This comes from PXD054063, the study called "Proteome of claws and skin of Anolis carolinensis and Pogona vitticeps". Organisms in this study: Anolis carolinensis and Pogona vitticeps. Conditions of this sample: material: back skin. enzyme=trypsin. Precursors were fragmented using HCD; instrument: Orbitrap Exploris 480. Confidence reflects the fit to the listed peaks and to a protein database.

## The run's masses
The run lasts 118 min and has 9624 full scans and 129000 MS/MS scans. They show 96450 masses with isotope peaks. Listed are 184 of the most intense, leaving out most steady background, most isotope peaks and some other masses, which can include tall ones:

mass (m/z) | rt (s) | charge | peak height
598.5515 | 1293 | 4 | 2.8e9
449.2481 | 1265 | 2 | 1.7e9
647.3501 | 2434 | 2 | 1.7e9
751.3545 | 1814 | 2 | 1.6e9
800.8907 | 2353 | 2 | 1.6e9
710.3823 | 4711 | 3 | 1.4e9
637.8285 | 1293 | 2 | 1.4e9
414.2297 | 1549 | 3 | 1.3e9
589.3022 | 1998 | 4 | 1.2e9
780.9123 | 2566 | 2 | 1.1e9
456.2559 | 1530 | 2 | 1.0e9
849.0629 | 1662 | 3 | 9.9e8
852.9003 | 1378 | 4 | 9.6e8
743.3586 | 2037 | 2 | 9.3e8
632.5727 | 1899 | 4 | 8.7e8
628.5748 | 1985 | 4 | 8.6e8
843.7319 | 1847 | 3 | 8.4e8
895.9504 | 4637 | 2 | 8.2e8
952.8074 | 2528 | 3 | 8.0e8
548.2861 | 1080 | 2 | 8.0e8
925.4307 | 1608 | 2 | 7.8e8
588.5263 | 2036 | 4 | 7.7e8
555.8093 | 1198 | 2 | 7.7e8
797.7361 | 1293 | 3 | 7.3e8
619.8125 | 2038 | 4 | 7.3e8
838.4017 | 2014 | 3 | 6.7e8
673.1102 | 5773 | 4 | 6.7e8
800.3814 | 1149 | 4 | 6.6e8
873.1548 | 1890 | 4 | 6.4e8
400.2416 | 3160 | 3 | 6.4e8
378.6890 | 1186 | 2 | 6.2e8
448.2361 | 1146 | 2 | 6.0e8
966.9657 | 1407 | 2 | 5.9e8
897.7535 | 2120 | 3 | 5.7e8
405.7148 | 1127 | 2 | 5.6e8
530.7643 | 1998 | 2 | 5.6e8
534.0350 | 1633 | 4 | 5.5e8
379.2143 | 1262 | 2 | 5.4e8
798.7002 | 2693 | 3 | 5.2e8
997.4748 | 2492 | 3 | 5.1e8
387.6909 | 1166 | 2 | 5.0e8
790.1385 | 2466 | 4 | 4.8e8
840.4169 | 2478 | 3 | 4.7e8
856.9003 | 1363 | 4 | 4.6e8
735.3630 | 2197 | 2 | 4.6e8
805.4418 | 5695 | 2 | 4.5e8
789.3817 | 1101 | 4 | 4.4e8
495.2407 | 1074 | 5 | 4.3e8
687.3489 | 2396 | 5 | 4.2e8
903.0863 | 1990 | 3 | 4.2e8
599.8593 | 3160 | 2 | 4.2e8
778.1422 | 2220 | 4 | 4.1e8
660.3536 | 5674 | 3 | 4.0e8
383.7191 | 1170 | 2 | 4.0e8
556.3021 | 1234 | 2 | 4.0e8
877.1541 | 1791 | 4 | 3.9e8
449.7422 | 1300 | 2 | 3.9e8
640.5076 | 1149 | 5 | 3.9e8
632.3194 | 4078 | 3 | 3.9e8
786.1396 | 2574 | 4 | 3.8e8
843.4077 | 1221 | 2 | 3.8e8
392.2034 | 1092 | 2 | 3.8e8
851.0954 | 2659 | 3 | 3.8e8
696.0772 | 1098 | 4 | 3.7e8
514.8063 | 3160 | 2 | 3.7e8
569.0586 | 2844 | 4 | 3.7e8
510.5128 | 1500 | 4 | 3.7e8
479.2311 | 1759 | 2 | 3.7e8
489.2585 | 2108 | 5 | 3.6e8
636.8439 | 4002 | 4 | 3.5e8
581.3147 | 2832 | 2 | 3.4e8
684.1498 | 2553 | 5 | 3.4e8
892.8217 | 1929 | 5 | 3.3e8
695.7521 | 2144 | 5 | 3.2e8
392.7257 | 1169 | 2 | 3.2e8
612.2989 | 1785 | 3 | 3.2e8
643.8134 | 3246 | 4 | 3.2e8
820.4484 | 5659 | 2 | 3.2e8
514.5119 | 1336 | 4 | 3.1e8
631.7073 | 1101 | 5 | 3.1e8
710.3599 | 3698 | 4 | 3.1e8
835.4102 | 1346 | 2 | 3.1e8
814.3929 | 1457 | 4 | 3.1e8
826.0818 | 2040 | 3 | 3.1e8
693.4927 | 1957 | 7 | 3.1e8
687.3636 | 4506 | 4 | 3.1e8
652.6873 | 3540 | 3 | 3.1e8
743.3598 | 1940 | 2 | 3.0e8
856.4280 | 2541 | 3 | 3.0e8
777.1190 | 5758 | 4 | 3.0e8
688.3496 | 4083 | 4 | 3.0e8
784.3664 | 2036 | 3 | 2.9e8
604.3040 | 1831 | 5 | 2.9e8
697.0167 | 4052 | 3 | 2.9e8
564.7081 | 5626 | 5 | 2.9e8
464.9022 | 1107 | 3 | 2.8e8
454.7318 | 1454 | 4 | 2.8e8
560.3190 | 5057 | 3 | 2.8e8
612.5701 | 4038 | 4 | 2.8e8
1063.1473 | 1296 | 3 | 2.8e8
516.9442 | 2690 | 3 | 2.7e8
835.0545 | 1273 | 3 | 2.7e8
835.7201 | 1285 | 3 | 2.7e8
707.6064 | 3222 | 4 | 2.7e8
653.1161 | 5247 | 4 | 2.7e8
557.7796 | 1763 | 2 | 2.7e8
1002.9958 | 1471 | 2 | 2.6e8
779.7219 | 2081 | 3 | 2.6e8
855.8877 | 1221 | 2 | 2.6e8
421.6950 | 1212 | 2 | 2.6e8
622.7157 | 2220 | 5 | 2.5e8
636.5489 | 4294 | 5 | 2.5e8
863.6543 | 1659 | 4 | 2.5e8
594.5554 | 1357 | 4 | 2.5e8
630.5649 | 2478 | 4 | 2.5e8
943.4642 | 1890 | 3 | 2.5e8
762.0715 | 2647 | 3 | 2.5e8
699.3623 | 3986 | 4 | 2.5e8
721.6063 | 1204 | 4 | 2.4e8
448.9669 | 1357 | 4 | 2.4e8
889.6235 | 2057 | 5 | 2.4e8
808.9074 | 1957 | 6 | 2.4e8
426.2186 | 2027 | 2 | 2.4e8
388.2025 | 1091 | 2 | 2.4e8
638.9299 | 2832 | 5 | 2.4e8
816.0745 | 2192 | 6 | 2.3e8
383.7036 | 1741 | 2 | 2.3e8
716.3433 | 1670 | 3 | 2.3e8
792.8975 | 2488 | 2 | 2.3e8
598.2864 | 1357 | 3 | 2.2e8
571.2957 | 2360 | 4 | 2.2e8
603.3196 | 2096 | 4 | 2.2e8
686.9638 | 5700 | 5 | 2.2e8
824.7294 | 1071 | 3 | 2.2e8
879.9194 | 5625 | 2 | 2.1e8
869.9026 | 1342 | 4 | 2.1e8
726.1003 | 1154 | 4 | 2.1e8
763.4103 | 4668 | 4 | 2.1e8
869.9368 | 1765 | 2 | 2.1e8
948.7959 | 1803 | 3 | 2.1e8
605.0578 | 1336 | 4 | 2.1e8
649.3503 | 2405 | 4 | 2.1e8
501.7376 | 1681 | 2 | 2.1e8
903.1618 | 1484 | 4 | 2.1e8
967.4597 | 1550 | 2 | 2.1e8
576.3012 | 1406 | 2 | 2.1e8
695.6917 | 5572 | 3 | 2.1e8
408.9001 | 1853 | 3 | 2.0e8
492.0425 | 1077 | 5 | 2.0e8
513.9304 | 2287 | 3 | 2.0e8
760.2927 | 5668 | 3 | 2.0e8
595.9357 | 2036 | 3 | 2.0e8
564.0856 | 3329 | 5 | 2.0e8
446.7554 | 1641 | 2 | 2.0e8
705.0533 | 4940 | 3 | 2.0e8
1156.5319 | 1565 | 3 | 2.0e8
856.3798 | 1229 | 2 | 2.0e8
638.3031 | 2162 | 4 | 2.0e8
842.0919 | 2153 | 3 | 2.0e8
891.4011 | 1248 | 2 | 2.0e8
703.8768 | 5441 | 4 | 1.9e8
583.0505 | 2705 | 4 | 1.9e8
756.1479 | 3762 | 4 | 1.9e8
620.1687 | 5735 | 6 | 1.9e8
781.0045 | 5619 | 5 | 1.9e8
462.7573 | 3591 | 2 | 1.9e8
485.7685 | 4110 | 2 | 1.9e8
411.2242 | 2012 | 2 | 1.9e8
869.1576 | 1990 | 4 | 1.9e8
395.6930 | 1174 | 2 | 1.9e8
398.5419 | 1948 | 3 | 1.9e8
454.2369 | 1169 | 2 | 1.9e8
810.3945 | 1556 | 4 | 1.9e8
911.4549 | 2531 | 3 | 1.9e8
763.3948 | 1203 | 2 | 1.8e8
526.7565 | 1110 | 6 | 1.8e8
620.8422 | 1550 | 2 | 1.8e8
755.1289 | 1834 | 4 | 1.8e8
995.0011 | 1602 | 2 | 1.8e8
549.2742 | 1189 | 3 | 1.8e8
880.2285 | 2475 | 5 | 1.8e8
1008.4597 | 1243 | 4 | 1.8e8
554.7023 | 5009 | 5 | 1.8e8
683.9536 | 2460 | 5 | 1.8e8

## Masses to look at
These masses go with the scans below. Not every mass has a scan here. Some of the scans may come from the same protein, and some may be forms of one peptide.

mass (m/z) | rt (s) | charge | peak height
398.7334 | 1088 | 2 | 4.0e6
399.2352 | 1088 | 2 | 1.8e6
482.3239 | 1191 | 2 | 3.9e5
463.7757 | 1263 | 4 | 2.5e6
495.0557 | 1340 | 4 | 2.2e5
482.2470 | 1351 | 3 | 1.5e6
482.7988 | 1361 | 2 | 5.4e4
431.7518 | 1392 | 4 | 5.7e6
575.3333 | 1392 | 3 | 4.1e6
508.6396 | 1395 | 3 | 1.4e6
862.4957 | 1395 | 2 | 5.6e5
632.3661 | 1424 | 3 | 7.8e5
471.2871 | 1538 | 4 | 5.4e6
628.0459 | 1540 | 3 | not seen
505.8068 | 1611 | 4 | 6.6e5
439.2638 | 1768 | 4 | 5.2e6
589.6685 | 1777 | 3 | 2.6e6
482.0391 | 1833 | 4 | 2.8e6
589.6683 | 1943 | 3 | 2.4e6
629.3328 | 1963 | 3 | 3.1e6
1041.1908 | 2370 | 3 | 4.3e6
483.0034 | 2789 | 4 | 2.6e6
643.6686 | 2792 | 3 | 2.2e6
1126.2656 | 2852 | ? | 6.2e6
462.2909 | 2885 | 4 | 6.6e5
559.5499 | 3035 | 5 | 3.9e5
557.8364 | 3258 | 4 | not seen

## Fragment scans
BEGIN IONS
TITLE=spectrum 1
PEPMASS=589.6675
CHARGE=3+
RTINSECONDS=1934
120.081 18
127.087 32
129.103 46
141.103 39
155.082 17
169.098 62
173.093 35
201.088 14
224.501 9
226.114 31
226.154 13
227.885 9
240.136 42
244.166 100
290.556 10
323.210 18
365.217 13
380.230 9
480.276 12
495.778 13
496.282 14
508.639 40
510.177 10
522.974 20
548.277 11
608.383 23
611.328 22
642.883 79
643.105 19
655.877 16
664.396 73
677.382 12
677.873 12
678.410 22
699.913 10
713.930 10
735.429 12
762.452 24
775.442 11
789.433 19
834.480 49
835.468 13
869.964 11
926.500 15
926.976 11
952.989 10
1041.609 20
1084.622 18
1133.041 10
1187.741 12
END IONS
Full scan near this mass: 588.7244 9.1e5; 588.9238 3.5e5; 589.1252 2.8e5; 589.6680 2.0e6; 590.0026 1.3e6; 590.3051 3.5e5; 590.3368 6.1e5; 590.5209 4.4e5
Peak assignments: 129.10 -> y1-H2O | 173.09 -> a2 | 201.09 -> b2 | 226.15 -> y2-H2O | 240.14 -> int. PAA | 244.17 -> y2 | 323.21 -> int. PPK | 522.97 -> y15³⁺ | 608.38 -> y6 | 655.88 -> y12-NH3²⁺ | 664.40 -> y12²⁺ | 699.91 -> y13²⁺ | 735.43 -> y14²⁺ | 775.44 -> y15-NH3²⁺ | 834.48 -> y8
First choice: AEPAAPPKK(carb)PEPAPVPK
Conf.: 20%
Could also be: AEPAAPPK(carb)KPEPAPVPK (15%)
Positional isomers that this scan does not fully resolve.
Protein: Titin (TTN, A0ABM5EUM0), if the peptide is right

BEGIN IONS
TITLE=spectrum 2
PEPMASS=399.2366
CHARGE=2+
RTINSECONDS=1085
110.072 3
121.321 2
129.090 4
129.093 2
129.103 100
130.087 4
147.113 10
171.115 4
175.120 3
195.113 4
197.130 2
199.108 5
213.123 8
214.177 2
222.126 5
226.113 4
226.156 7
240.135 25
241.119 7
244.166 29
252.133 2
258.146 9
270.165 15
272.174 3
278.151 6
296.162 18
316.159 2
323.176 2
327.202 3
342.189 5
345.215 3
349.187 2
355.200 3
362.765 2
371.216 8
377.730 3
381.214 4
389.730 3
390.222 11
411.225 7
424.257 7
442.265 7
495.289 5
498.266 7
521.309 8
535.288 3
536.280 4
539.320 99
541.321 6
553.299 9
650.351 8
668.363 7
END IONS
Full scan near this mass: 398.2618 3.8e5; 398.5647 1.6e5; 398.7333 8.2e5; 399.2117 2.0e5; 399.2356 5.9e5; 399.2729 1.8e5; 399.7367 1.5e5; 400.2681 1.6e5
Peak assignments: 129.10 -> y1-H2O | 130.09 -> y1-NH3 | 147.11 -> y1 | 171.12 -> int. PT-CO | 195.11 -> int. PP | 199.11 -> int. PT | 213.12 -> y4-NH3²⁺ | 226.16 -> y2-H2O | 240.14 -> b2-H2O | 241.12 -> b2-NH3 | 244.17 -> y2 | 258.15 -> b2 | 270.17 -> y5²⁺ | 278.15 -> int. PPT-H2O | 296.16 -> int. PPT | 327.20 -> a3 | 345.22 -> y3 | 355.20 -> b3 | 389.73 -> parent-H2O²⁺ | 390.22 -> parent-NH3²⁺ | 424.26 -> y4-H2O | 442.27 -> y4 | 521.31 -> y5-H2O | 535.29 -> b5-H2O | 539.32 -> y5 | 553.30 -> b5 | 650.35 -> b6 | 668.36 -> y6
First choice: KEPPTPK as its M+1 isotope
Conf.: 99%
Protein: Titin (TTN, A0ABM5EUM0)

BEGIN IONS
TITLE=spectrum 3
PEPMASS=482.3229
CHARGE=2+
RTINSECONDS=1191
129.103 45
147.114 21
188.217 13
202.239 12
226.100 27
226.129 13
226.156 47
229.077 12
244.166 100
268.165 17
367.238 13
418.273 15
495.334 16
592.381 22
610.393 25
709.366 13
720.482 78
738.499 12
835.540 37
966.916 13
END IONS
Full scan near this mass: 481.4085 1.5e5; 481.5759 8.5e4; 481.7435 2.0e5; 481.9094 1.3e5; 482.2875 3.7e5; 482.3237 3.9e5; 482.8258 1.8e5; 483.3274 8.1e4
Peak assignments: 129.10 -> y1-H2O | 147.11 -> y1 | 226.16 -> b2 | 244.17 -> y2 | 268.17 -> int. PVA | 367.24 -> int. PVAV | 418.27 -> y8²⁺ | 592.38 -> int. PKPVAV | 610.39 -> y6 | 720.48 -> b7 | 738.50 -> y7 | 835.54 -> y8
First choice: KPKPVAVPK
Conf.: 99%
Protein: Titin (TTN, A0ABM5EUM0)

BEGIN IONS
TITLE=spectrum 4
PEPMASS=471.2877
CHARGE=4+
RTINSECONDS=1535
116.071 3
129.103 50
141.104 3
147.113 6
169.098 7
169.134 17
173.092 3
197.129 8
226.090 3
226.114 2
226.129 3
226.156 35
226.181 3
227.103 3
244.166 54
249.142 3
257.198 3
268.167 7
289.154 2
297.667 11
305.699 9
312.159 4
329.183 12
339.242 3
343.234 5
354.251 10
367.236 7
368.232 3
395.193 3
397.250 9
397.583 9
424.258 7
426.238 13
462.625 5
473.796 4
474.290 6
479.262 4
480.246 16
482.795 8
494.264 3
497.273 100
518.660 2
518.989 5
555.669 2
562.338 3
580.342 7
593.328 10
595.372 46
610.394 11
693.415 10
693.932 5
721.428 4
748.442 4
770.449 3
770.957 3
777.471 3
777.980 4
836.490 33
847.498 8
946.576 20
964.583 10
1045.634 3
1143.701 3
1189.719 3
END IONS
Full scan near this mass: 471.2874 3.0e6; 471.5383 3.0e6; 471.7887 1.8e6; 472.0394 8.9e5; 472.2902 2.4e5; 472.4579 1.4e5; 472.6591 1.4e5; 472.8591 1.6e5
Peak assignments: 129.10 -> y1-H2O | 141.10 -> int. PA-CO | 147.11 -> y1 | 169.10 -> int. PA | 169.13 -> int. PV-CO | 197.13 -> int. PV | 226.16 -> y2-H2O | 227.10 -> int. EP | 244.17 -> y2 | 249.14 -> b5²⁺ | 257.20 -> int. KK | 268.17 -> int. APV | 289.15 -> b6-NH3²⁺ | 297.67 -> b6²⁺ | 305.70 -> y6²⁺ | 312.16 -> b3-NH3 | 329.18 -> b3 | 343.23 -> y3 | 354.25 -> int. PKK | 367.24 -> int. PAVV | 395.19 -> int. EPAP | 397.25 -> y11³⁺ | 397.58 -> y11³⁺ iso1 | 426.24 -> b4 | 462.63 -> y13³⁺ | 473.80 -> y9-H2O²⁺ | 474.29 -> y9-NH3²⁺ | 479.26 -> b5-H2O | 480.25 -> b5-NH3 | 482.80 -> y9²⁺ | 494.26 -> int. PEPAV | 497.27 -> b5 | 518.66 -> y15³⁺ | 593.33 -> int. PEPAVV | 595.37 -> y11²⁺ | 610.39 -> y6 | 721.43 -> y7-H2O | 770.45 -> b15²⁺ | 770.96 -> b15²⁺ iso1 | 777.47 -> y15²⁺ | 836.49 -> y8 | 946.58 -> y9-H2O | 964.58 -> y9 | 1143.70 -> b11 | 1189.72 -> y11
First choice: KAEPAPVPKKPEPAVVPK
Conf.: 99%
Protein: Titin (TTN, A0ABM5EUM0)

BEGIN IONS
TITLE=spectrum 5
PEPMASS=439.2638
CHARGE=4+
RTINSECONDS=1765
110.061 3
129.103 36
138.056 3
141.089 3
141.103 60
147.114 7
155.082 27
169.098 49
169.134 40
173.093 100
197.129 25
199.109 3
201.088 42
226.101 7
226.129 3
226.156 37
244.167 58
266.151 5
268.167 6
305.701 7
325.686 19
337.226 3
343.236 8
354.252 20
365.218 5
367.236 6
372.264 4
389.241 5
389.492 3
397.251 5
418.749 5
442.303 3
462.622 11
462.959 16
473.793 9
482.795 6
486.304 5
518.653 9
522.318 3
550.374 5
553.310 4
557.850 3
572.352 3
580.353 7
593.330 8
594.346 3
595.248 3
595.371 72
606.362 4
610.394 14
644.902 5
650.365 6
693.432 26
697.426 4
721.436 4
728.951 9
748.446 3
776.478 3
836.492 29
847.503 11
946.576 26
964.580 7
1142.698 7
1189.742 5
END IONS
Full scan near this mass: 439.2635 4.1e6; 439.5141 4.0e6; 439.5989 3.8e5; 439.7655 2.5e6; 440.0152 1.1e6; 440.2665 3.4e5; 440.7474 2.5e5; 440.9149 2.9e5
Relative to scan 4, this peptide measures about 128.10 Da lighter. Recurring here: that scan's y8, y9, y9²⁺, y11, y11²⁺, y11³⁺, y13³⁺ and y15³⁺. Shifted by that mass: that scan's b3 to 201.09 (b2 here).
Peak assignments: 129.10 -> y1-H2O | 141.10 -> int. PA-CO | 147.11 -> y1 | 169.10 -> int. PA | 169.13 -> int. PV-CO | 173.09 -> a2 | 197.13 -> int. PV | 201.09 -> b2 | 226.16 -> y2-H2O | 244.17 -> y2 | 266.15 -> int. PAP | 268.17 -> int. APV | 305.70 -> y6²⁺ | 343.24 -> y3 | 354.25 -> int. PKK | 365.22 -> int. PAPV | 367.24 -> int. PAVV | 389.24 -> y15⁴⁺ | 389.49 -> y15⁴⁺ iso1 | 397.25 -> y11³⁺ | 418.75 -> y8²⁺ | 442.30 -> y4 | 462.62 -> y13³⁺ | 462.96 -> y13³⁺ iso1 | 473.79 -> y9-H2O²⁺ | 482.80 -> y9²⁺ | 486.30 -> y14³⁺ | 518.65 -> y15³⁺ | 550.37 -> int. PVPKK | 593.33 -> int. PEPAVV | 595.37 -> y11²⁺ | 610.39 -> y6 | 644.90 -> y12²⁺ | 693.43 -> y13²⁺ | 728.95 -> y14²⁺ | 836.49 -> y8 | 946.58 -> y9-H2O | 964.58 -> y9 | 1189.74 -> y11
First choice: AEPAPVPKKPEPAVVPK
Conf.: 99%
Protein: Titin (TTN, A0ABM5EUM0)

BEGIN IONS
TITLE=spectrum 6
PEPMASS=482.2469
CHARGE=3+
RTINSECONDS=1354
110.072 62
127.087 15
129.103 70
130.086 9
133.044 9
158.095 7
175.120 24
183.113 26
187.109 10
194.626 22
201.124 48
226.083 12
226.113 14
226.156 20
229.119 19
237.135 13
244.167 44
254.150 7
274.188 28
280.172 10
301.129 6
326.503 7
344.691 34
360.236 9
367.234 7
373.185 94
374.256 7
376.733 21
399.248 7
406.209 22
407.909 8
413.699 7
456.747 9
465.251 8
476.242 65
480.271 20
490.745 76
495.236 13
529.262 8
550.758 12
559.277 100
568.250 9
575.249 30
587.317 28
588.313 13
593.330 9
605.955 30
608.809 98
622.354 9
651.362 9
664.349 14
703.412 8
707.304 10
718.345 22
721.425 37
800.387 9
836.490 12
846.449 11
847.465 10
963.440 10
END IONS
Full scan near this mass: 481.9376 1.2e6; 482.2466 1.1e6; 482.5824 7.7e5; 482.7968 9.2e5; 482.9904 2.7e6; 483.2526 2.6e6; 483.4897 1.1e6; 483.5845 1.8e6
Peak assignments: 110.07 -> imm. H | 158.10 -> y1-NH3 | 175.12 -> y1 | 201.12 -> a2 | 229.12 -> b2 | 237.14 -> int. VH | 274.19 -> y2 | 280.17 -> y4²⁺ | 301.13 -> int. HY | 344.69 -> y5²⁺ | 373.19 -> y8³⁺ | 406.21 -> y9³⁺ | 465.25 -> b4 | 476.24 -> parent-H2O³⁺ | 490.75 -> y7²⁺ | 550.76 -> y8-NH3²⁺ | 559.28 -> y8²⁺ | 608.81 -> y9²⁺ | 800.39 -> y6-NH3
First choice: EVVHYEEREVR
Conf.: 99%
Protein: Titin (TTN, A0ABM5EUM0)

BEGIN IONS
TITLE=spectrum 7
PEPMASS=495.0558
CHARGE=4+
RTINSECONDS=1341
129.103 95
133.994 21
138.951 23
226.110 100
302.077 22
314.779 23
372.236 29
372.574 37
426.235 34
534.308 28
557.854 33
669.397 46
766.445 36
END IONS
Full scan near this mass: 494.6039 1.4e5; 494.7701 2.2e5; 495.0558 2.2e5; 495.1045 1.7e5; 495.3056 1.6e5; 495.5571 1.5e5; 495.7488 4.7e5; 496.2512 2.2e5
Peak assignments: 129.10 -> y1-H2O | 372.24 -> b10³⁺ | 372.57 -> b10³⁺ iso1 | 426.24 -> int. PAKE | 557.85 -> b10²⁺ | 669.40 -> y6 | 766.45 -> y7
First choice: KPVLKKPEPPPPPAKEPK
Conf.: 60%
Protein: Titin (TTN, A0ABM5EUM0), if the peptide is right

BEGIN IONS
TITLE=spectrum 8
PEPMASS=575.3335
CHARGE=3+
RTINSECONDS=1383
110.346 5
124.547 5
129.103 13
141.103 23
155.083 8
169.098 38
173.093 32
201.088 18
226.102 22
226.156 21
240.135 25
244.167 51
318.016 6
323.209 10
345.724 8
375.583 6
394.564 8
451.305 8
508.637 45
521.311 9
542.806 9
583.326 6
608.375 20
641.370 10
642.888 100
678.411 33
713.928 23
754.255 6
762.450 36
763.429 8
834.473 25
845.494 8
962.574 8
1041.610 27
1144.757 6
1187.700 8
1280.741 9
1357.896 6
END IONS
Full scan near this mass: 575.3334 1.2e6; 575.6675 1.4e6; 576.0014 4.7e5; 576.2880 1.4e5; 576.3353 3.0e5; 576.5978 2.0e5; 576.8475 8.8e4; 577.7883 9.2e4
Peak assignments: 129.10 -> y1-H2O | 141.10 -> int. PA-CO | 169.10 -> int. PA | 173.09 -> a2 | 201.09 -> b2 | 226.16 -> y2-H2O | 240.14 -> int. PAA | 244.17 -> y2 | 323.21 -> int. PPK | 451.31 -> int. PPKK | 508.64 -> y15³⁺ | 608.38 -> y6 | 642.89 -> y12²⁺ | 678.41 -> y13²⁺ | 713.93 -> y14²⁺ | 762.45 -> y15²⁺ | 834.47 -> y8 | 962.57 -> y9 | 1187.70 -> y11
First choice: AEPAAPPKKPEPAPVPK
Conf.: 99%
Protein: Titin (TTN, A0ABM5EUM0)

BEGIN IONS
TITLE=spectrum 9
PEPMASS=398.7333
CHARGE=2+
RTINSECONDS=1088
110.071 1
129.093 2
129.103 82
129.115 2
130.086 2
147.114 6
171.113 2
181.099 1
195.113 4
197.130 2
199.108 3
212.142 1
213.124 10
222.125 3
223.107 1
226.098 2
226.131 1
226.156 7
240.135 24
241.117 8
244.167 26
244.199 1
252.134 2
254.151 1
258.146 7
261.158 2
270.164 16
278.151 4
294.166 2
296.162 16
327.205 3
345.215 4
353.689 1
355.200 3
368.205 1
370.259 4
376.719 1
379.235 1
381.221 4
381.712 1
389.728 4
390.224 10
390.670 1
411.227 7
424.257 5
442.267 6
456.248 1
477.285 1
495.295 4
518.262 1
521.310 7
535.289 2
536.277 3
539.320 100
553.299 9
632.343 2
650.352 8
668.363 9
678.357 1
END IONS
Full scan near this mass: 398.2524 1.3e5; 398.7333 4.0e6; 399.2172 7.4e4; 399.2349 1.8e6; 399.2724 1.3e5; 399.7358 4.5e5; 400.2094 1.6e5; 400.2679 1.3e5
Peak assignments: 129.10 -> y1-H2O | 130.09 -> y1-NH3 | 147.11 -> y1 | 171.11 -> int. PT-CO | 181.10 -> int. PT-H2O | 195.11 -> int. PP | 199.11 -> int. PT | 213.12 -> y4-NH3²⁺ | 226.16 -> y2-H2O | 240.14 -> b2-H2O | 241.12 -> b2-NH3 | 244.17 -> y2 | 258.15 -> b2 | 261.16 -> y5-H2O²⁺ | 270.16 -> y5²⁺ | 278.15 -> int. PPT-H2O | 296.16 -> int. PPT | 327.21 -> a3 | 345.22 -> y3 | 355.20 -> b3 | 389.73 -> parent-H2O²⁺ | 390.22 -> parent-NH3²⁺ | 424.26 -> y4-H2O | 442.27 -> y4 | 521.31 -> y5-H2O | 535.29 -> b5-H2O | 536.28 -> b5-NH3 | 539.32 -> y5 | 553.30 -> b5 | 632.34 -> b6-H2O | 650.35 -> b6 | 668.36 -> y6
First choice: KEPPTPK
Conf.: 99%
Protein: Titin (TTN, A0ABM5EUM0)

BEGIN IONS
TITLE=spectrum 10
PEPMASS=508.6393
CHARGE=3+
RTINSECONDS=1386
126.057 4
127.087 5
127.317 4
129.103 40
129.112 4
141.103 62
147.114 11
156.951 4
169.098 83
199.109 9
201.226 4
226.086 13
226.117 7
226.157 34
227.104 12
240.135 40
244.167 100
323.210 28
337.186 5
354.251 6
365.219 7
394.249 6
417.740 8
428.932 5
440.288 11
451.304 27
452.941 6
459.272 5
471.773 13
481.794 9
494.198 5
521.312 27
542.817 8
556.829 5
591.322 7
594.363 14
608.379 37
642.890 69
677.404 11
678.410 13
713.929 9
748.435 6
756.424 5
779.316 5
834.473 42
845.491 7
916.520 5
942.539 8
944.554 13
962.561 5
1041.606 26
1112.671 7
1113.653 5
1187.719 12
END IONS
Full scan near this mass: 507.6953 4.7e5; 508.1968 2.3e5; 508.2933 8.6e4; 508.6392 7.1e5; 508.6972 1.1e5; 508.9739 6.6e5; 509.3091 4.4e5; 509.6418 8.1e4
Compared with scan 8, this peptide measures about 200.08 Da lighter. Recurring here: scan 8's y2, y6, y8, y9, y11, y12²⁺, y13²⁺ and y14²⁺.
Peak assignments: 129.10 -> y1-H2O | 141.10 -> a2 | 147.11 -> y1 | 169.10 -> b2 | 199.11 -> int. PE-CO | 226.16 -> y2-H2O | 227.10 -> int. PE | 240.14 -> b3 | 244.17 -> y2 | 323.21 -> int. PPK | 337.19 -> b4 | 354.25 -> int. PKK | 365.22 -> int. PAPV | 394.25 -> b8²⁺ | 417.74 -> y8²⁺ | 428.93 -> y12³⁺ | 440.29 -> y4 | 451.30 -> int. PPKK | 481.79 -> y9²⁺ | 542.82 -> b11²⁺ | 594.36 -> y11²⁺ | 608.38 -> y6 | 642.89 -> y12²⁺ | 677.40 -> int. PPKKPE | 678.41 -> y13²⁺ | 713.93 -> y14²⁺ | 834.47 -> y8 | 916.52 -> b9 | 944.55 -> y9-H2O | 962.56 -> y9 | 1187.72 -> y11
First choice: PAAPPKKPEPAPVPK
Conf.: 99%
Protein: Titin (TTN, A0ABM5EUM0)

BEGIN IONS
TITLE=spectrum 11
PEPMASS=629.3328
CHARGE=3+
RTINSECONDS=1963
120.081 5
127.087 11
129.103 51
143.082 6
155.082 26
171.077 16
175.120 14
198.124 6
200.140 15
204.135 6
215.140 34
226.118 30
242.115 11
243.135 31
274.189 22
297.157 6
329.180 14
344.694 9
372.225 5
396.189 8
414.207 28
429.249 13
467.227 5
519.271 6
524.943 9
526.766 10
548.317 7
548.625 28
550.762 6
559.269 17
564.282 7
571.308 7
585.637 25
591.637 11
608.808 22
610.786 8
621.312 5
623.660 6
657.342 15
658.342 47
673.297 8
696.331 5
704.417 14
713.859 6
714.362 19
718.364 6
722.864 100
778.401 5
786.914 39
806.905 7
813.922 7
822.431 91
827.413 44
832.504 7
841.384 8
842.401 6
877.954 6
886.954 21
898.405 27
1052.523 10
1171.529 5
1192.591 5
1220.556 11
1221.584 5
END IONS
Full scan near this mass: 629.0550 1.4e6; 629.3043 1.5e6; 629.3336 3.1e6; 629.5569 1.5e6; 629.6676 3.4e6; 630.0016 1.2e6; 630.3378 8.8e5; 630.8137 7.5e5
Against scan 6, this peptide measures about 441.26 Da heavier. Recurring here: that scan's y1, y2, y5²⁺, y8²⁺ and y9²⁺.
Peak assignments: 175.12 -> y1 | 200.14 -> int. AK | 215.14 -> a2 | 243.14 -> b2 | 274.19 -> y2 | 344.69 -> y5²⁺ | 524.94 -> y12³⁺ | 548.63 -> y13³⁺ | 550.76 -> y8-NH3²⁺ | 559.27 -> y8²⁺ | 571.31 -> b5 | 591.64 -> y14³⁺ | 608.81 -> y9²⁺ | 623.66 -> parent-NH3³⁺ | 658.34 -> y10²⁺ | 713.86 -> y11-H2O²⁺ | 722.86 -> y11²⁺ | 778.40 -> y12-NH3²⁺ | 786.91 -> y12²⁺ | 806.91 -> b13²⁺ | 813.92 -> y13-NH3²⁺ | 822.43 -> y13²⁺ | 877.95 -> y14-H2O²⁺ | 886.95 -> y14²⁺
First choice: LEAKEVVHYEEREVR
Conf.: 99%
Protein: Titin (TTN, A0ABM5EUM0)

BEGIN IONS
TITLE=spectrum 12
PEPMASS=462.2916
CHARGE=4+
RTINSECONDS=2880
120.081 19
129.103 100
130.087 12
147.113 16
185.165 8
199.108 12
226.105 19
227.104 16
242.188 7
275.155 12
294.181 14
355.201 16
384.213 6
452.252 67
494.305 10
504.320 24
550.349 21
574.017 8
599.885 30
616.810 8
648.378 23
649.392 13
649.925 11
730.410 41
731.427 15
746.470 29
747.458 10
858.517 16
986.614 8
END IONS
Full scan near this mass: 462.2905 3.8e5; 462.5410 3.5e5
Peak assignments: 120.08 -> imm. F | 129.10 -> y1-H2O | 130.09 -> y1-NH3 | 147.11 -> y1 | 199.11 -> int. PE-CO | 227.10 -> int. PE | 242.19 -> int. LK | 275.16 -> b5²⁺ | 294.18 -> y2 | 355.20 -> b3 | 452.25 -> b4 | 504.32 -> y4 | 550.35 -> y9²⁺ | 599.89 -> y10²⁺ | 648.38 -> b6 | 730.41 -> y6 | 746.47 -> y13²⁺ | 858.52 -> y7 | 986.61 -> y8
First choice: KPEPPVVLKKPEPLFK
Conf.: 90%
Protein: Titin (TTN, A0ABM5EUM0)

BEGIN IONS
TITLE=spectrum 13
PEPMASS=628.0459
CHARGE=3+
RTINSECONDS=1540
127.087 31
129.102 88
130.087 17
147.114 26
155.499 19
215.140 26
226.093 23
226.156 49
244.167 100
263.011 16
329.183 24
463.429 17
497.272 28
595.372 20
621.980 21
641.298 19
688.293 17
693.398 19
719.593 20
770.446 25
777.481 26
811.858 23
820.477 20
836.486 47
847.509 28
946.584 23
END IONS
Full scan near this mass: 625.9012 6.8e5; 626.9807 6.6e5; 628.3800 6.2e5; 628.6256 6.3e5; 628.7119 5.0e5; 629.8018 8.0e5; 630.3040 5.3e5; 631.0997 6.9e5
Same neutral mass as scan 4, at another charge and at about the same time. Shared peaks include that scan's b3, b5, b15²⁺, y1, y2, y8, y11²⁺ and y15²⁺.
Peak assignments: 129.10 -> y1-H2O | 130.09 -> y1-NH3 | 147.11 -> y1 | 226.16 -> y2-H2O | 244.17 -> y2 | 329.18 -> b3 | 497.27 -> b5 | 595.37 -> y11²⁺ | 693.40 -> b7 | 770.45 -> b15²⁺ | 777.48 -> y15²⁺ | 836.49 -> y8 | 946.58 -> y9-H2O
First choice: KAEPAPVPKKPEPAVVPK
Conf.: 90%
Protein: Titin (TTN, A0ABM5EUM0)

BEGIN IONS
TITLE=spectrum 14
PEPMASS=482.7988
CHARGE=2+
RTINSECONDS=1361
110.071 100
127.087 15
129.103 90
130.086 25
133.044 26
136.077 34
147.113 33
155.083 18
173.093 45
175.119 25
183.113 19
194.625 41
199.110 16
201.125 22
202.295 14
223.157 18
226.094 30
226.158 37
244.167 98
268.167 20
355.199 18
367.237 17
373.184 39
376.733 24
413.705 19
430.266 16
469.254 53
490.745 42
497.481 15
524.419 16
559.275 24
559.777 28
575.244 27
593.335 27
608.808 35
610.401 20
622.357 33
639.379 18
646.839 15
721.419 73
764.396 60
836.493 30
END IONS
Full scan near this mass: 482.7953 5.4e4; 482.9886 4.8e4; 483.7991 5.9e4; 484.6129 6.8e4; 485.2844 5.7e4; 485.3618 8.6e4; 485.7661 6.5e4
Relative to scan 5, this peptide measures about 789.44 Da lighter. Recurring here: that scan's y1, y2, y6 and y8.
Peak assignments: 129.10 -> y1-H2O | 130.09 -> y1-NH3 | 147.11 -> y1 | 226.16 -> b2 | 244.17 -> y2 | 268.17 -> int. PAV | 355.20 -> b3 | 367.24 -> int. PAVV | 593.34 -> int. PEPAVV | 610.40 -> y6 | 622.36 -> b6 | 721.42 -> b7 | 836.49 -> y8
First choice: KPEPAVVPK
Conf.: 99%
Protein: Titin (TTN, A0ABM5EUM0)

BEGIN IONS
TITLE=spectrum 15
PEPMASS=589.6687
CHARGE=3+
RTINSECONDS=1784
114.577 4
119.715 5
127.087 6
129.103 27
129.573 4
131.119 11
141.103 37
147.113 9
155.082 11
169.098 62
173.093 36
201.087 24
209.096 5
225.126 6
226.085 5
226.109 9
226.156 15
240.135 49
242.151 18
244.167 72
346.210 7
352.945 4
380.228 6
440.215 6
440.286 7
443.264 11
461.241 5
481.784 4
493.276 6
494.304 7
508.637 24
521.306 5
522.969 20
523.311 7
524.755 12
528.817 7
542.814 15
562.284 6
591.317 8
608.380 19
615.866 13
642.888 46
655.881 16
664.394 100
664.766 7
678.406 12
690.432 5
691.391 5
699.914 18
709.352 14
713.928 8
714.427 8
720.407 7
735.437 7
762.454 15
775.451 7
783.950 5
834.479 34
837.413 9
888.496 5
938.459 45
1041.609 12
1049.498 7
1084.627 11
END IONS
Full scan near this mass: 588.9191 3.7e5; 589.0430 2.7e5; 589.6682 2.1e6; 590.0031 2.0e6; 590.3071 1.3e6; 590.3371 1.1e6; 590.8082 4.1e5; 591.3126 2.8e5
Compared with scan 8, this peptide measures about 43.01 Da heavier. The peaks in common include that scan's b2, y2, y6 and y8. Shifted by that mass, divided by the ion's charge: that scan's y12²⁺ to 664.39, y13²⁺ to 699.91, y14²⁺ to 735.44, y15²⁺ to 783.95.
Peak assignments: 129.10 -> y1-H2O | 147.11 -> y1 | 173.09 -> a2 | 201.09 -> b2 | 226.16 -> y2-H2O | 240.14 -> int. PAA | 244.17 -> y2 | 440.22 -> b5 | 440.29 -> y4 | 481.78 -> y9²⁺ | 494.30 -> y5-NH3 | 591.32 -> int. PEPAPV | 608.38 -> y6 | 615.87 -> y11²⁺ | 655.88 -> y12-NH3²⁺ | 664.39 -> y12²⁺ | 691.39 -> y13-NH3²⁺ | 699.91 -> y13²⁺ | 720.41 -> int. PPK(carb)KPE | 735.44 -> y14²⁺ | 775.45 -> y15-NH3²⁺ | 783.95 -> y15²⁺ | 834.48 -> y8
First choice: AEPAAPPK(carb)KPEPAPVPK
Conf.: 70%
Could also be: AEPAAPPKK(carb)PEPAPVPK (20%)
Positional isomers that this scan does not fully resolve.
Protein: Titin (TTN, A0ABM5EUM0)

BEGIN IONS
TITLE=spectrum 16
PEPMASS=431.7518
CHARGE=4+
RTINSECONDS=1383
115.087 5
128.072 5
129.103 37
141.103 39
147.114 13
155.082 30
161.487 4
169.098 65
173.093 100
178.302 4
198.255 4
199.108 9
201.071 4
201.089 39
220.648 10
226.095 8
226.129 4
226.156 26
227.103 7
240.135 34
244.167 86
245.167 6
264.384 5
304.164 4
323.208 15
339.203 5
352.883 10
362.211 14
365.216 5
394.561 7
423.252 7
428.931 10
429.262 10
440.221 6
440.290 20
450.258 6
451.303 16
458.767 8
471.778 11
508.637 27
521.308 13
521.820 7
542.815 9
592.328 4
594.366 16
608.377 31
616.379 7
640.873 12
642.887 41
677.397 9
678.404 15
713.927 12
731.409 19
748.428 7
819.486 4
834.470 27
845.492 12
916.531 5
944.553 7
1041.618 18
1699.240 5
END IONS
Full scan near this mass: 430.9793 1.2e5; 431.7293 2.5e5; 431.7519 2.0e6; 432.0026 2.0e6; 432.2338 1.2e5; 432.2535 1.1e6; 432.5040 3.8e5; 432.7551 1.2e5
Same neutral mass as scan 8, in a different charge state and at about the same time. Shared peaks include that scan's b2, y2, y6, y8, y12²⁺, y13²⁺, y14²⁺ and y15³⁺.
Peak assignments: 129.10 -> y1-H2O | 141.10 -> int. PA-CO | 147.11 -> y1 | 169.10 -> int. PA | 173.09 -> a2 | 199.11 -> int. EP-CO | 201.09 -> b2 | 220.65 -> y4²⁺ | 226.16 -> y2-H2O | 227.10 -> int. EP | 240.14 -> int. PAA | 244.17 -> y2 | 323.21 -> int. PPK | 423.25 -> y4-NH3 | 428.93 -> y12³⁺ | 429.26 -> y12³⁺ iso1 | 440.22 -> b5 | 440.29 -> y4 | 451.30 -> int. PPKK | 508.64 -> y15³⁺ | 594.37 -> y11²⁺ | 608.38 -> y6 | 642.89 -> y12²⁺ | 677.40 -> int. PPKKPE | 678.40 -> y13²⁺ | 713.93 -> y14²⁺ | 834.47 -> y8 | 944.55 -> y9-H2O
First choice: AEPAAPPKKPEPAPVPK
Conf.: 99%
Protein: Titin (TTN, A0ABM5EUM0)

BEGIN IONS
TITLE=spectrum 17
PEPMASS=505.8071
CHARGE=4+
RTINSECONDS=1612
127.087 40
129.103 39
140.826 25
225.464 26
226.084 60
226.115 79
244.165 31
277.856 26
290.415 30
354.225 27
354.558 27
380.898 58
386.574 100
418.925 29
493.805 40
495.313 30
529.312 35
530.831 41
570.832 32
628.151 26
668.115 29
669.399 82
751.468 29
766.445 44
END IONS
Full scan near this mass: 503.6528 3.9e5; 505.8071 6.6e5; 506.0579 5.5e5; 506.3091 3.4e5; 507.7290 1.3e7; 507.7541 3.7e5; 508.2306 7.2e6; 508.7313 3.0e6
Peak assignments: 129.10 -> y1-H2O | 244.17 -> y2 | 354.23 -> b9³⁺ | 354.56 -> b9³⁺ iso1 | 386.57 -> b10³⁺ | 418.93 -> b11³⁺ | 529.31 -> y10²⁺ | 530.83 -> b9²⁺ | 570.83 -> b10-NH3²⁺ | 669.40 -> y6 | 766.45 -> y7
First choice: KPVLK(carb)KPEPPPPPAKEPK
Conf.: 15%
Could also be: KPVLKK(carb)PEPPPPPAKEPK (15%); K(carb)PVLKKPEPPPPPAKEPK (10%)
Positional isomers that this scan does not fully resolve.
Protein: Titin (TTN, A0ABM5EUM0), if the peptide is right

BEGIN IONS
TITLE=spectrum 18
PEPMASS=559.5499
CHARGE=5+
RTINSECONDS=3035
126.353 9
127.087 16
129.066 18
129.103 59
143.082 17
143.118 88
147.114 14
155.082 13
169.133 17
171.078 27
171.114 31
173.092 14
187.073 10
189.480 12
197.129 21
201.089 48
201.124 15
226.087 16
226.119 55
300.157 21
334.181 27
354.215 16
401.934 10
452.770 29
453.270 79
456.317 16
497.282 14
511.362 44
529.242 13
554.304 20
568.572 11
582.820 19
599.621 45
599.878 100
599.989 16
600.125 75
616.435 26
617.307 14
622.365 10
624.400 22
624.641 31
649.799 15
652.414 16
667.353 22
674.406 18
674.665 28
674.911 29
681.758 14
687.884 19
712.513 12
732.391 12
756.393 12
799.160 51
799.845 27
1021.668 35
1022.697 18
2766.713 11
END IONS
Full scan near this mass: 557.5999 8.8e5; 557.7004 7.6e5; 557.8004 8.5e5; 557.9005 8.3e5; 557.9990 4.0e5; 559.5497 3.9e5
Peak assignments: 129.10 -> y1-H2O | 143.12 -> a2 | 147.11 -> y1 | 171.11 -> b2 | 300.16 -> b3 | 354.22 -> int. PQK | 456.32 -> y4 | 511.36 -> y9²⁺ | 616.44 -> y11²⁺ | 712.51 -> y6 | 799.16 -> y21³⁺
First choice: VAEVPQKPVVEEKEPIPVLKKPVLK
Conf.: 90%
Protein: Titin (TTN, A0ABM5EUM0)

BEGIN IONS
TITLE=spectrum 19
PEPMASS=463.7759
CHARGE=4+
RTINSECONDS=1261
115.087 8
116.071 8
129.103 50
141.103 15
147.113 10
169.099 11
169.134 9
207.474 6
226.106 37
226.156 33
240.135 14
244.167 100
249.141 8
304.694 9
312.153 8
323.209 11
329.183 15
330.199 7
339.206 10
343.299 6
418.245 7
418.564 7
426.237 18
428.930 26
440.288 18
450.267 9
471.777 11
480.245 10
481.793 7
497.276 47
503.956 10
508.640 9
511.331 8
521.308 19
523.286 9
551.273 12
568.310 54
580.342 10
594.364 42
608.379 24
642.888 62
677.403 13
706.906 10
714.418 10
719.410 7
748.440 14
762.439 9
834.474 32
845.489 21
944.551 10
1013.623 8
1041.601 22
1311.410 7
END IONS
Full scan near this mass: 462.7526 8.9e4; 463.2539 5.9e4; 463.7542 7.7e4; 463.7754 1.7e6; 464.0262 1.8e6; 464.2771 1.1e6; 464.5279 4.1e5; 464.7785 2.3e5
Relative to scan 8, the neutral mass is about 128.10 Da heavier. Recurring here: that scan's y2, y6, y8, y12²⁺ and y15³⁺. Moved by the same mass: that scan's b2 to 329.18 (b3 here).
Peak assignments: 129.10 -> y1-H2O | 141.10 -> int. PA-CO | 147.11 -> y1 | 169.10 -> int. PA | 226.16 -> y2-H2O | 240.14 -> b5-H2O²⁺ | 244.17 -> y2 | 249.14 -> b5²⁺ | 304.69 -> y6²⁺ | 312.15 -> b3-NH3 | 323.21 -> int. PPK | 329.18 -> b3 | 426.24 -> b4 | 428.93 -> y12³⁺ | 440.29 -> y4 | 480.25 -> b5-NH3 | 481.79 -> y9²⁺ | 497.28 -> b5 | 503.96 -> b15³⁺ | 508.64 -> y15³⁺ | 511.33 -> y5 | 568.31 -> b6 | 594.36 -> y11²⁺ | 608.38 -> y6 | 642.89 -> y12²⁺ | 677.40 -> int. PPKKPE | 706.91 -> b14²⁺ | 719.41 -> y7-H2O | 834.47 -> y8 | 944.55 -> y9-H2O
First choice: KAEPAAPPKKPEPAPVPK
Conf.: 99%
Protein: Titin (TTN, A0ABM5EUM0)

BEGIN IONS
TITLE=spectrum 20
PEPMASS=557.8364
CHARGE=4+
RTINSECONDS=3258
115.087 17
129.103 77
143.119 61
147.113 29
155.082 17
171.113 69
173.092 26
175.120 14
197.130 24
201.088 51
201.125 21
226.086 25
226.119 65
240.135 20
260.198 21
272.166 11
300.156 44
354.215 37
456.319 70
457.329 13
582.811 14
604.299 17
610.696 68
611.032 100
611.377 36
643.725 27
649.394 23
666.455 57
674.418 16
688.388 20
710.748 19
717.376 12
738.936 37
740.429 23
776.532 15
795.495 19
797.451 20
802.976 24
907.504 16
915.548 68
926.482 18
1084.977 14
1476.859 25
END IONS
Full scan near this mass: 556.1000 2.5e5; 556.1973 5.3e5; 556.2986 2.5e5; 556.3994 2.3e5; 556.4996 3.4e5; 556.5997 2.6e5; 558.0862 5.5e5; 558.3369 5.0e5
Compared with scan 18, this peptide measures about 565.40 Da lighter. Recurring here: that scan's b2, b3, y1 and y4. Shifted by that mass, divided by the ion's charge: scan 18's y21³⁺ to 610.70 (y16³⁺ here).
Peak assignments: 129.10 -> y1-H2O | 143.12 -> a2 | 147.11 -> y1 | 171.11 -> b2 | 173.09 -> int. AE-CO | 197.13 -> int. VP | 201.09 -> int. AE | 226.12 -> int. PQ | 260.20 -> y2 | 300.16 -> b3 | 354.22 -> int. PQK | 456.32 -> y4 | 610.70 -> y16³⁺ | 611.03 -> y16³⁺ iso1 | 643.73 -> y17³⁺ | 666.46 -> y6 | 738.94 -> y13²⁺ | 795.50 -> y7 | 802.98 -> y14²⁺ | 915.55 -> y16²⁺ | 1476.86 -> y13
First choice: VAEVPQKPVVEEKEPIPVLK
Conf.: 90%
Protein: Titin (TTN, A0ABM5EUM0)

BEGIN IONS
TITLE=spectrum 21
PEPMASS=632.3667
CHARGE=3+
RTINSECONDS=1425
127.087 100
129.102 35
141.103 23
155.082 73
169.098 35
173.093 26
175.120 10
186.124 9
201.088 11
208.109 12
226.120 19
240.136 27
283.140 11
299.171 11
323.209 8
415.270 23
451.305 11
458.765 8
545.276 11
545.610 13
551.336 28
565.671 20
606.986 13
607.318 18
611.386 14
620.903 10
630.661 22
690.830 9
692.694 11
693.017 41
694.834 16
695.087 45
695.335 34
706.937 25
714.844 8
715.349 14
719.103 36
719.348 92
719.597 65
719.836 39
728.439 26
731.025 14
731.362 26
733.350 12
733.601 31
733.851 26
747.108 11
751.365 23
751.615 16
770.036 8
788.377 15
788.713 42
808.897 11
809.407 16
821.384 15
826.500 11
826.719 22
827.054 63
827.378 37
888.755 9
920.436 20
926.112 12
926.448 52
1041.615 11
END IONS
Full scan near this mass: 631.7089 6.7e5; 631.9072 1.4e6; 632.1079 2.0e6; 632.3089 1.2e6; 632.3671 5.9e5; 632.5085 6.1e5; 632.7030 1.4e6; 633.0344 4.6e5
Peak assignments: nothing assigned
First choice: no reliable match

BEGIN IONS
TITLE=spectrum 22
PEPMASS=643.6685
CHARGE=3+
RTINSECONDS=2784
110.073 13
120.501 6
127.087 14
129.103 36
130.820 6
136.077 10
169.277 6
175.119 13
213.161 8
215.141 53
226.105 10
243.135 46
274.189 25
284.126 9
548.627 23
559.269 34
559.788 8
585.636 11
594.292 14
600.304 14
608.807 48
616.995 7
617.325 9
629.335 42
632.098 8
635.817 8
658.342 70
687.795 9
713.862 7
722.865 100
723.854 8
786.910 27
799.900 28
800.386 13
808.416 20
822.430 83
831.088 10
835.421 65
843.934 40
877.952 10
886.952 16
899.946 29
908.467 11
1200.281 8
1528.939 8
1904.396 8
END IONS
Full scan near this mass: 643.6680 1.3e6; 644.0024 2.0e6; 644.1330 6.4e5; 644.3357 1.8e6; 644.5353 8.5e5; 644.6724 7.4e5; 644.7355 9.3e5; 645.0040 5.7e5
Against scan 11, this peptide measures about 43.01 Da heavier. The peaks in common include scan 11's b2, y1, y2, y8²⁺, y9²⁺, y10²⁺ and y11²⁺. Shifted by that mass, divided by the ion's charge: scan 11's y12²⁺ to 808.42, y13²⁺ to 843.93, y14²⁺ to 908.47.
Peak assignments: 110.07 -> imm. H | 136.08 -> imm. Y | 175.12 -> y1 | 215.14 -> a2 | 243.14 -> b2 | 274.19 -> y2 | 559.27 -> y8²⁺ | 600.30 -> y9-NH3²⁺ | 608.81 -> y9²⁺ | 658.34 -> y10²⁺ | 713.86 -> y11-H2O²⁺ | 722.87 -> y11²⁺ | 799.90 -> y12-NH3²⁺ | 800.39 -> y6-NH3 | 808.42 -> y12²⁺ | 835.42 -> y13-NH3²⁺ | 843.93 -> y13²⁺ | 877.95 -> b14²⁺ | 899.95 -> y14-NH3²⁺ | 908.47 -> y14²⁺
First choice: LEAK(carb)EVVHYEEREVR
Conf.: 90%
Protein: Titin (TTN, A0ABM5EUM0)

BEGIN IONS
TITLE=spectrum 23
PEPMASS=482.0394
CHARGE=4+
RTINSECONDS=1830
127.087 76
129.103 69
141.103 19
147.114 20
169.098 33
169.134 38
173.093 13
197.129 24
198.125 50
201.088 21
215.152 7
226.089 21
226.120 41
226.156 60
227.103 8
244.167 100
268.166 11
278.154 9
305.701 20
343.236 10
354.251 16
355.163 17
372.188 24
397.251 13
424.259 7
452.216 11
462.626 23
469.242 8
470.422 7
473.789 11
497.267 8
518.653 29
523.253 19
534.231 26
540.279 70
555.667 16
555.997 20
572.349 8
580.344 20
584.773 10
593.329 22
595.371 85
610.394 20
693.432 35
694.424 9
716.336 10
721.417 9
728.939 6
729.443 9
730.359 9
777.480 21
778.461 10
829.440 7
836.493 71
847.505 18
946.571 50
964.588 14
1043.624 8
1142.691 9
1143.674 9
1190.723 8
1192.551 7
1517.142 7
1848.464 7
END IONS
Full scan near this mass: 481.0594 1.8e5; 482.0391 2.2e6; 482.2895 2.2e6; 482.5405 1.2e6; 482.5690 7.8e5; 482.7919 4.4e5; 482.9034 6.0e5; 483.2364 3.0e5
Against scan 4, the neutral mass is about 43.01 Da heavier. Recurring here: scan 4's y6²⁺, y8, y9, y11²⁺, y11³⁺, y13³⁺, y15²⁺ and y15³⁺. Shifted by that mass: that scan's b3 to 372.19, b4 to 469.24, b5 to 540.28.
Peak assignments: 129.10 -> y1-H2O | 141.10 -> int. PA-CO | 147.11 -> y1 | 169.10 -> int. PA | 169.13 -> int. PV-CO | 173.09 -> int. AE-CO | 197.13 -> int. PV | 201.09 -> int. AE | 215.15 -> a2 | 226.12 -> b2-NH3 | 226.16 -> y2-H2O | 227.10 -> int. EP | 244.17 -> y2 | 268.17 -> int. APV | 305.70 -> y6²⁺ | 343.24 -> y3 | 354.25 -> int. PKK | 355.16 -> b3-NH3 | 372.19 -> b3 | 397.25 -> y11³⁺ | 452.22 -> b4-NH3 | 462.63 -> y13³⁺ | 469.24 -> b4 | 473.79 -> y9-H2O²⁺ | 518.65 -> y15³⁺ | 523.25 -> b5-NH3 | 540.28 -> b5 | 580.34 -> int. PKKPE | 593.33 -> int. PEPAVV | 595.37 -> y11²⁺ | 610.39 -> y6 | 693.43 -> y13²⁺ | 721.42 -> y7-H2O | 777.48 -> y15²⁺ | 836.49 -> y8 | 946.57 -> y9-H2O | 964.59 -> y9
First choice: (carb)-KAEPAPVPKKPEPAVVPK
Conf.: 60%
Could also be: K(carb)AEPAPVPKKPEPAVVPK (25%)
Positional isomers that this scan does not fully resolve.
Protein: Titin (TTN, A0ABM5EUM0)

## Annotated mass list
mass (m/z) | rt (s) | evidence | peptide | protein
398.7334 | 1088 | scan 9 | KEPPTPK | TTN
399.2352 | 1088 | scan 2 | KEPPTPK as its M+1 isotope | TTN
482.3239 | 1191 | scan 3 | KPKPVAVPK | TTN
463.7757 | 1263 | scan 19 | KAEPAAPPKKPEPAPVPK | TTN
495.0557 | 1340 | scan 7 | KPVLKKPEPPPPPAKEPK (uncertain) | TTN, if the peptide is right
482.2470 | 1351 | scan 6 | EVVHYEEREVR | TTN
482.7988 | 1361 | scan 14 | KPEPAVVPK | TTN
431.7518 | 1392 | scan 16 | AEPAAPPKKPEPAPVPK | TTN
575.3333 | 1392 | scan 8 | AEPAAPPKKPEPAPVPK | TTN
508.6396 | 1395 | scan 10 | PAAPPKKPEPAPVPK | TTN
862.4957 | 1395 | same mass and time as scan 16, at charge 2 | AEPAAPPKKPEPAPVPK | TTN
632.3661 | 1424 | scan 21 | unlabelled | -
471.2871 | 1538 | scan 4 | KAEPAPVPKKPEPAVVPK | TTN
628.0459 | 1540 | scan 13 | KAEPAPVPKKPEPAVVPK | TTN
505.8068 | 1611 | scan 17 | KPVLK(carb)KPEPPPPPAKEPK (only a guess) | TTN, if the peptide is right
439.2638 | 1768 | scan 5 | AEPAPVPKKPEPAVVPK | TTN
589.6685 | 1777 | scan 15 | AEPAAPPK(carb)KPEPAPVPK (site uncertain) | TTN
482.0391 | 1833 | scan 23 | (carb)-KAEPAPVPKKPEPAVVPK (site uncertain) | TTN
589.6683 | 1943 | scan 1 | AEPAAPPKK(carb)PEPAPVPK (only a guess) | TTN, if the peptide is right
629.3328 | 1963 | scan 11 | LEAKEVVHYEEREVR | TTN
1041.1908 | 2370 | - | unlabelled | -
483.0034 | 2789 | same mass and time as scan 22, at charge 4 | LEAK(carb)EVVHYEEREVR | TTN
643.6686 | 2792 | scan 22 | LEAK(carb)EVVHYEEREVR | TTN
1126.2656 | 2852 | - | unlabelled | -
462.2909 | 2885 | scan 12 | KPEPPVVLKKPEPLFK | TTN
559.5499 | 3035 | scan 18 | VAEVPQKPVVEEKEPIPVLKKPVLK | TTN
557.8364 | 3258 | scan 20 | VAEVPQKPVVEEKEPIPVLK | TTN

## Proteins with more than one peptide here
- Scans 2, 3, 4, 5, 6, 8, 9, 10, 11, 12, 13, 14, 15, 16, 18, 19, 20, 22 and 23: 13 peptides of Titin (TTN, A0ABM5EUM0). These scans cover residues 12404-12435, 12449-12463, 12551-12568, 12578-12593 and 12692-12718 of its 35318 residues. Scans 1, 7 and 17 may belong here too.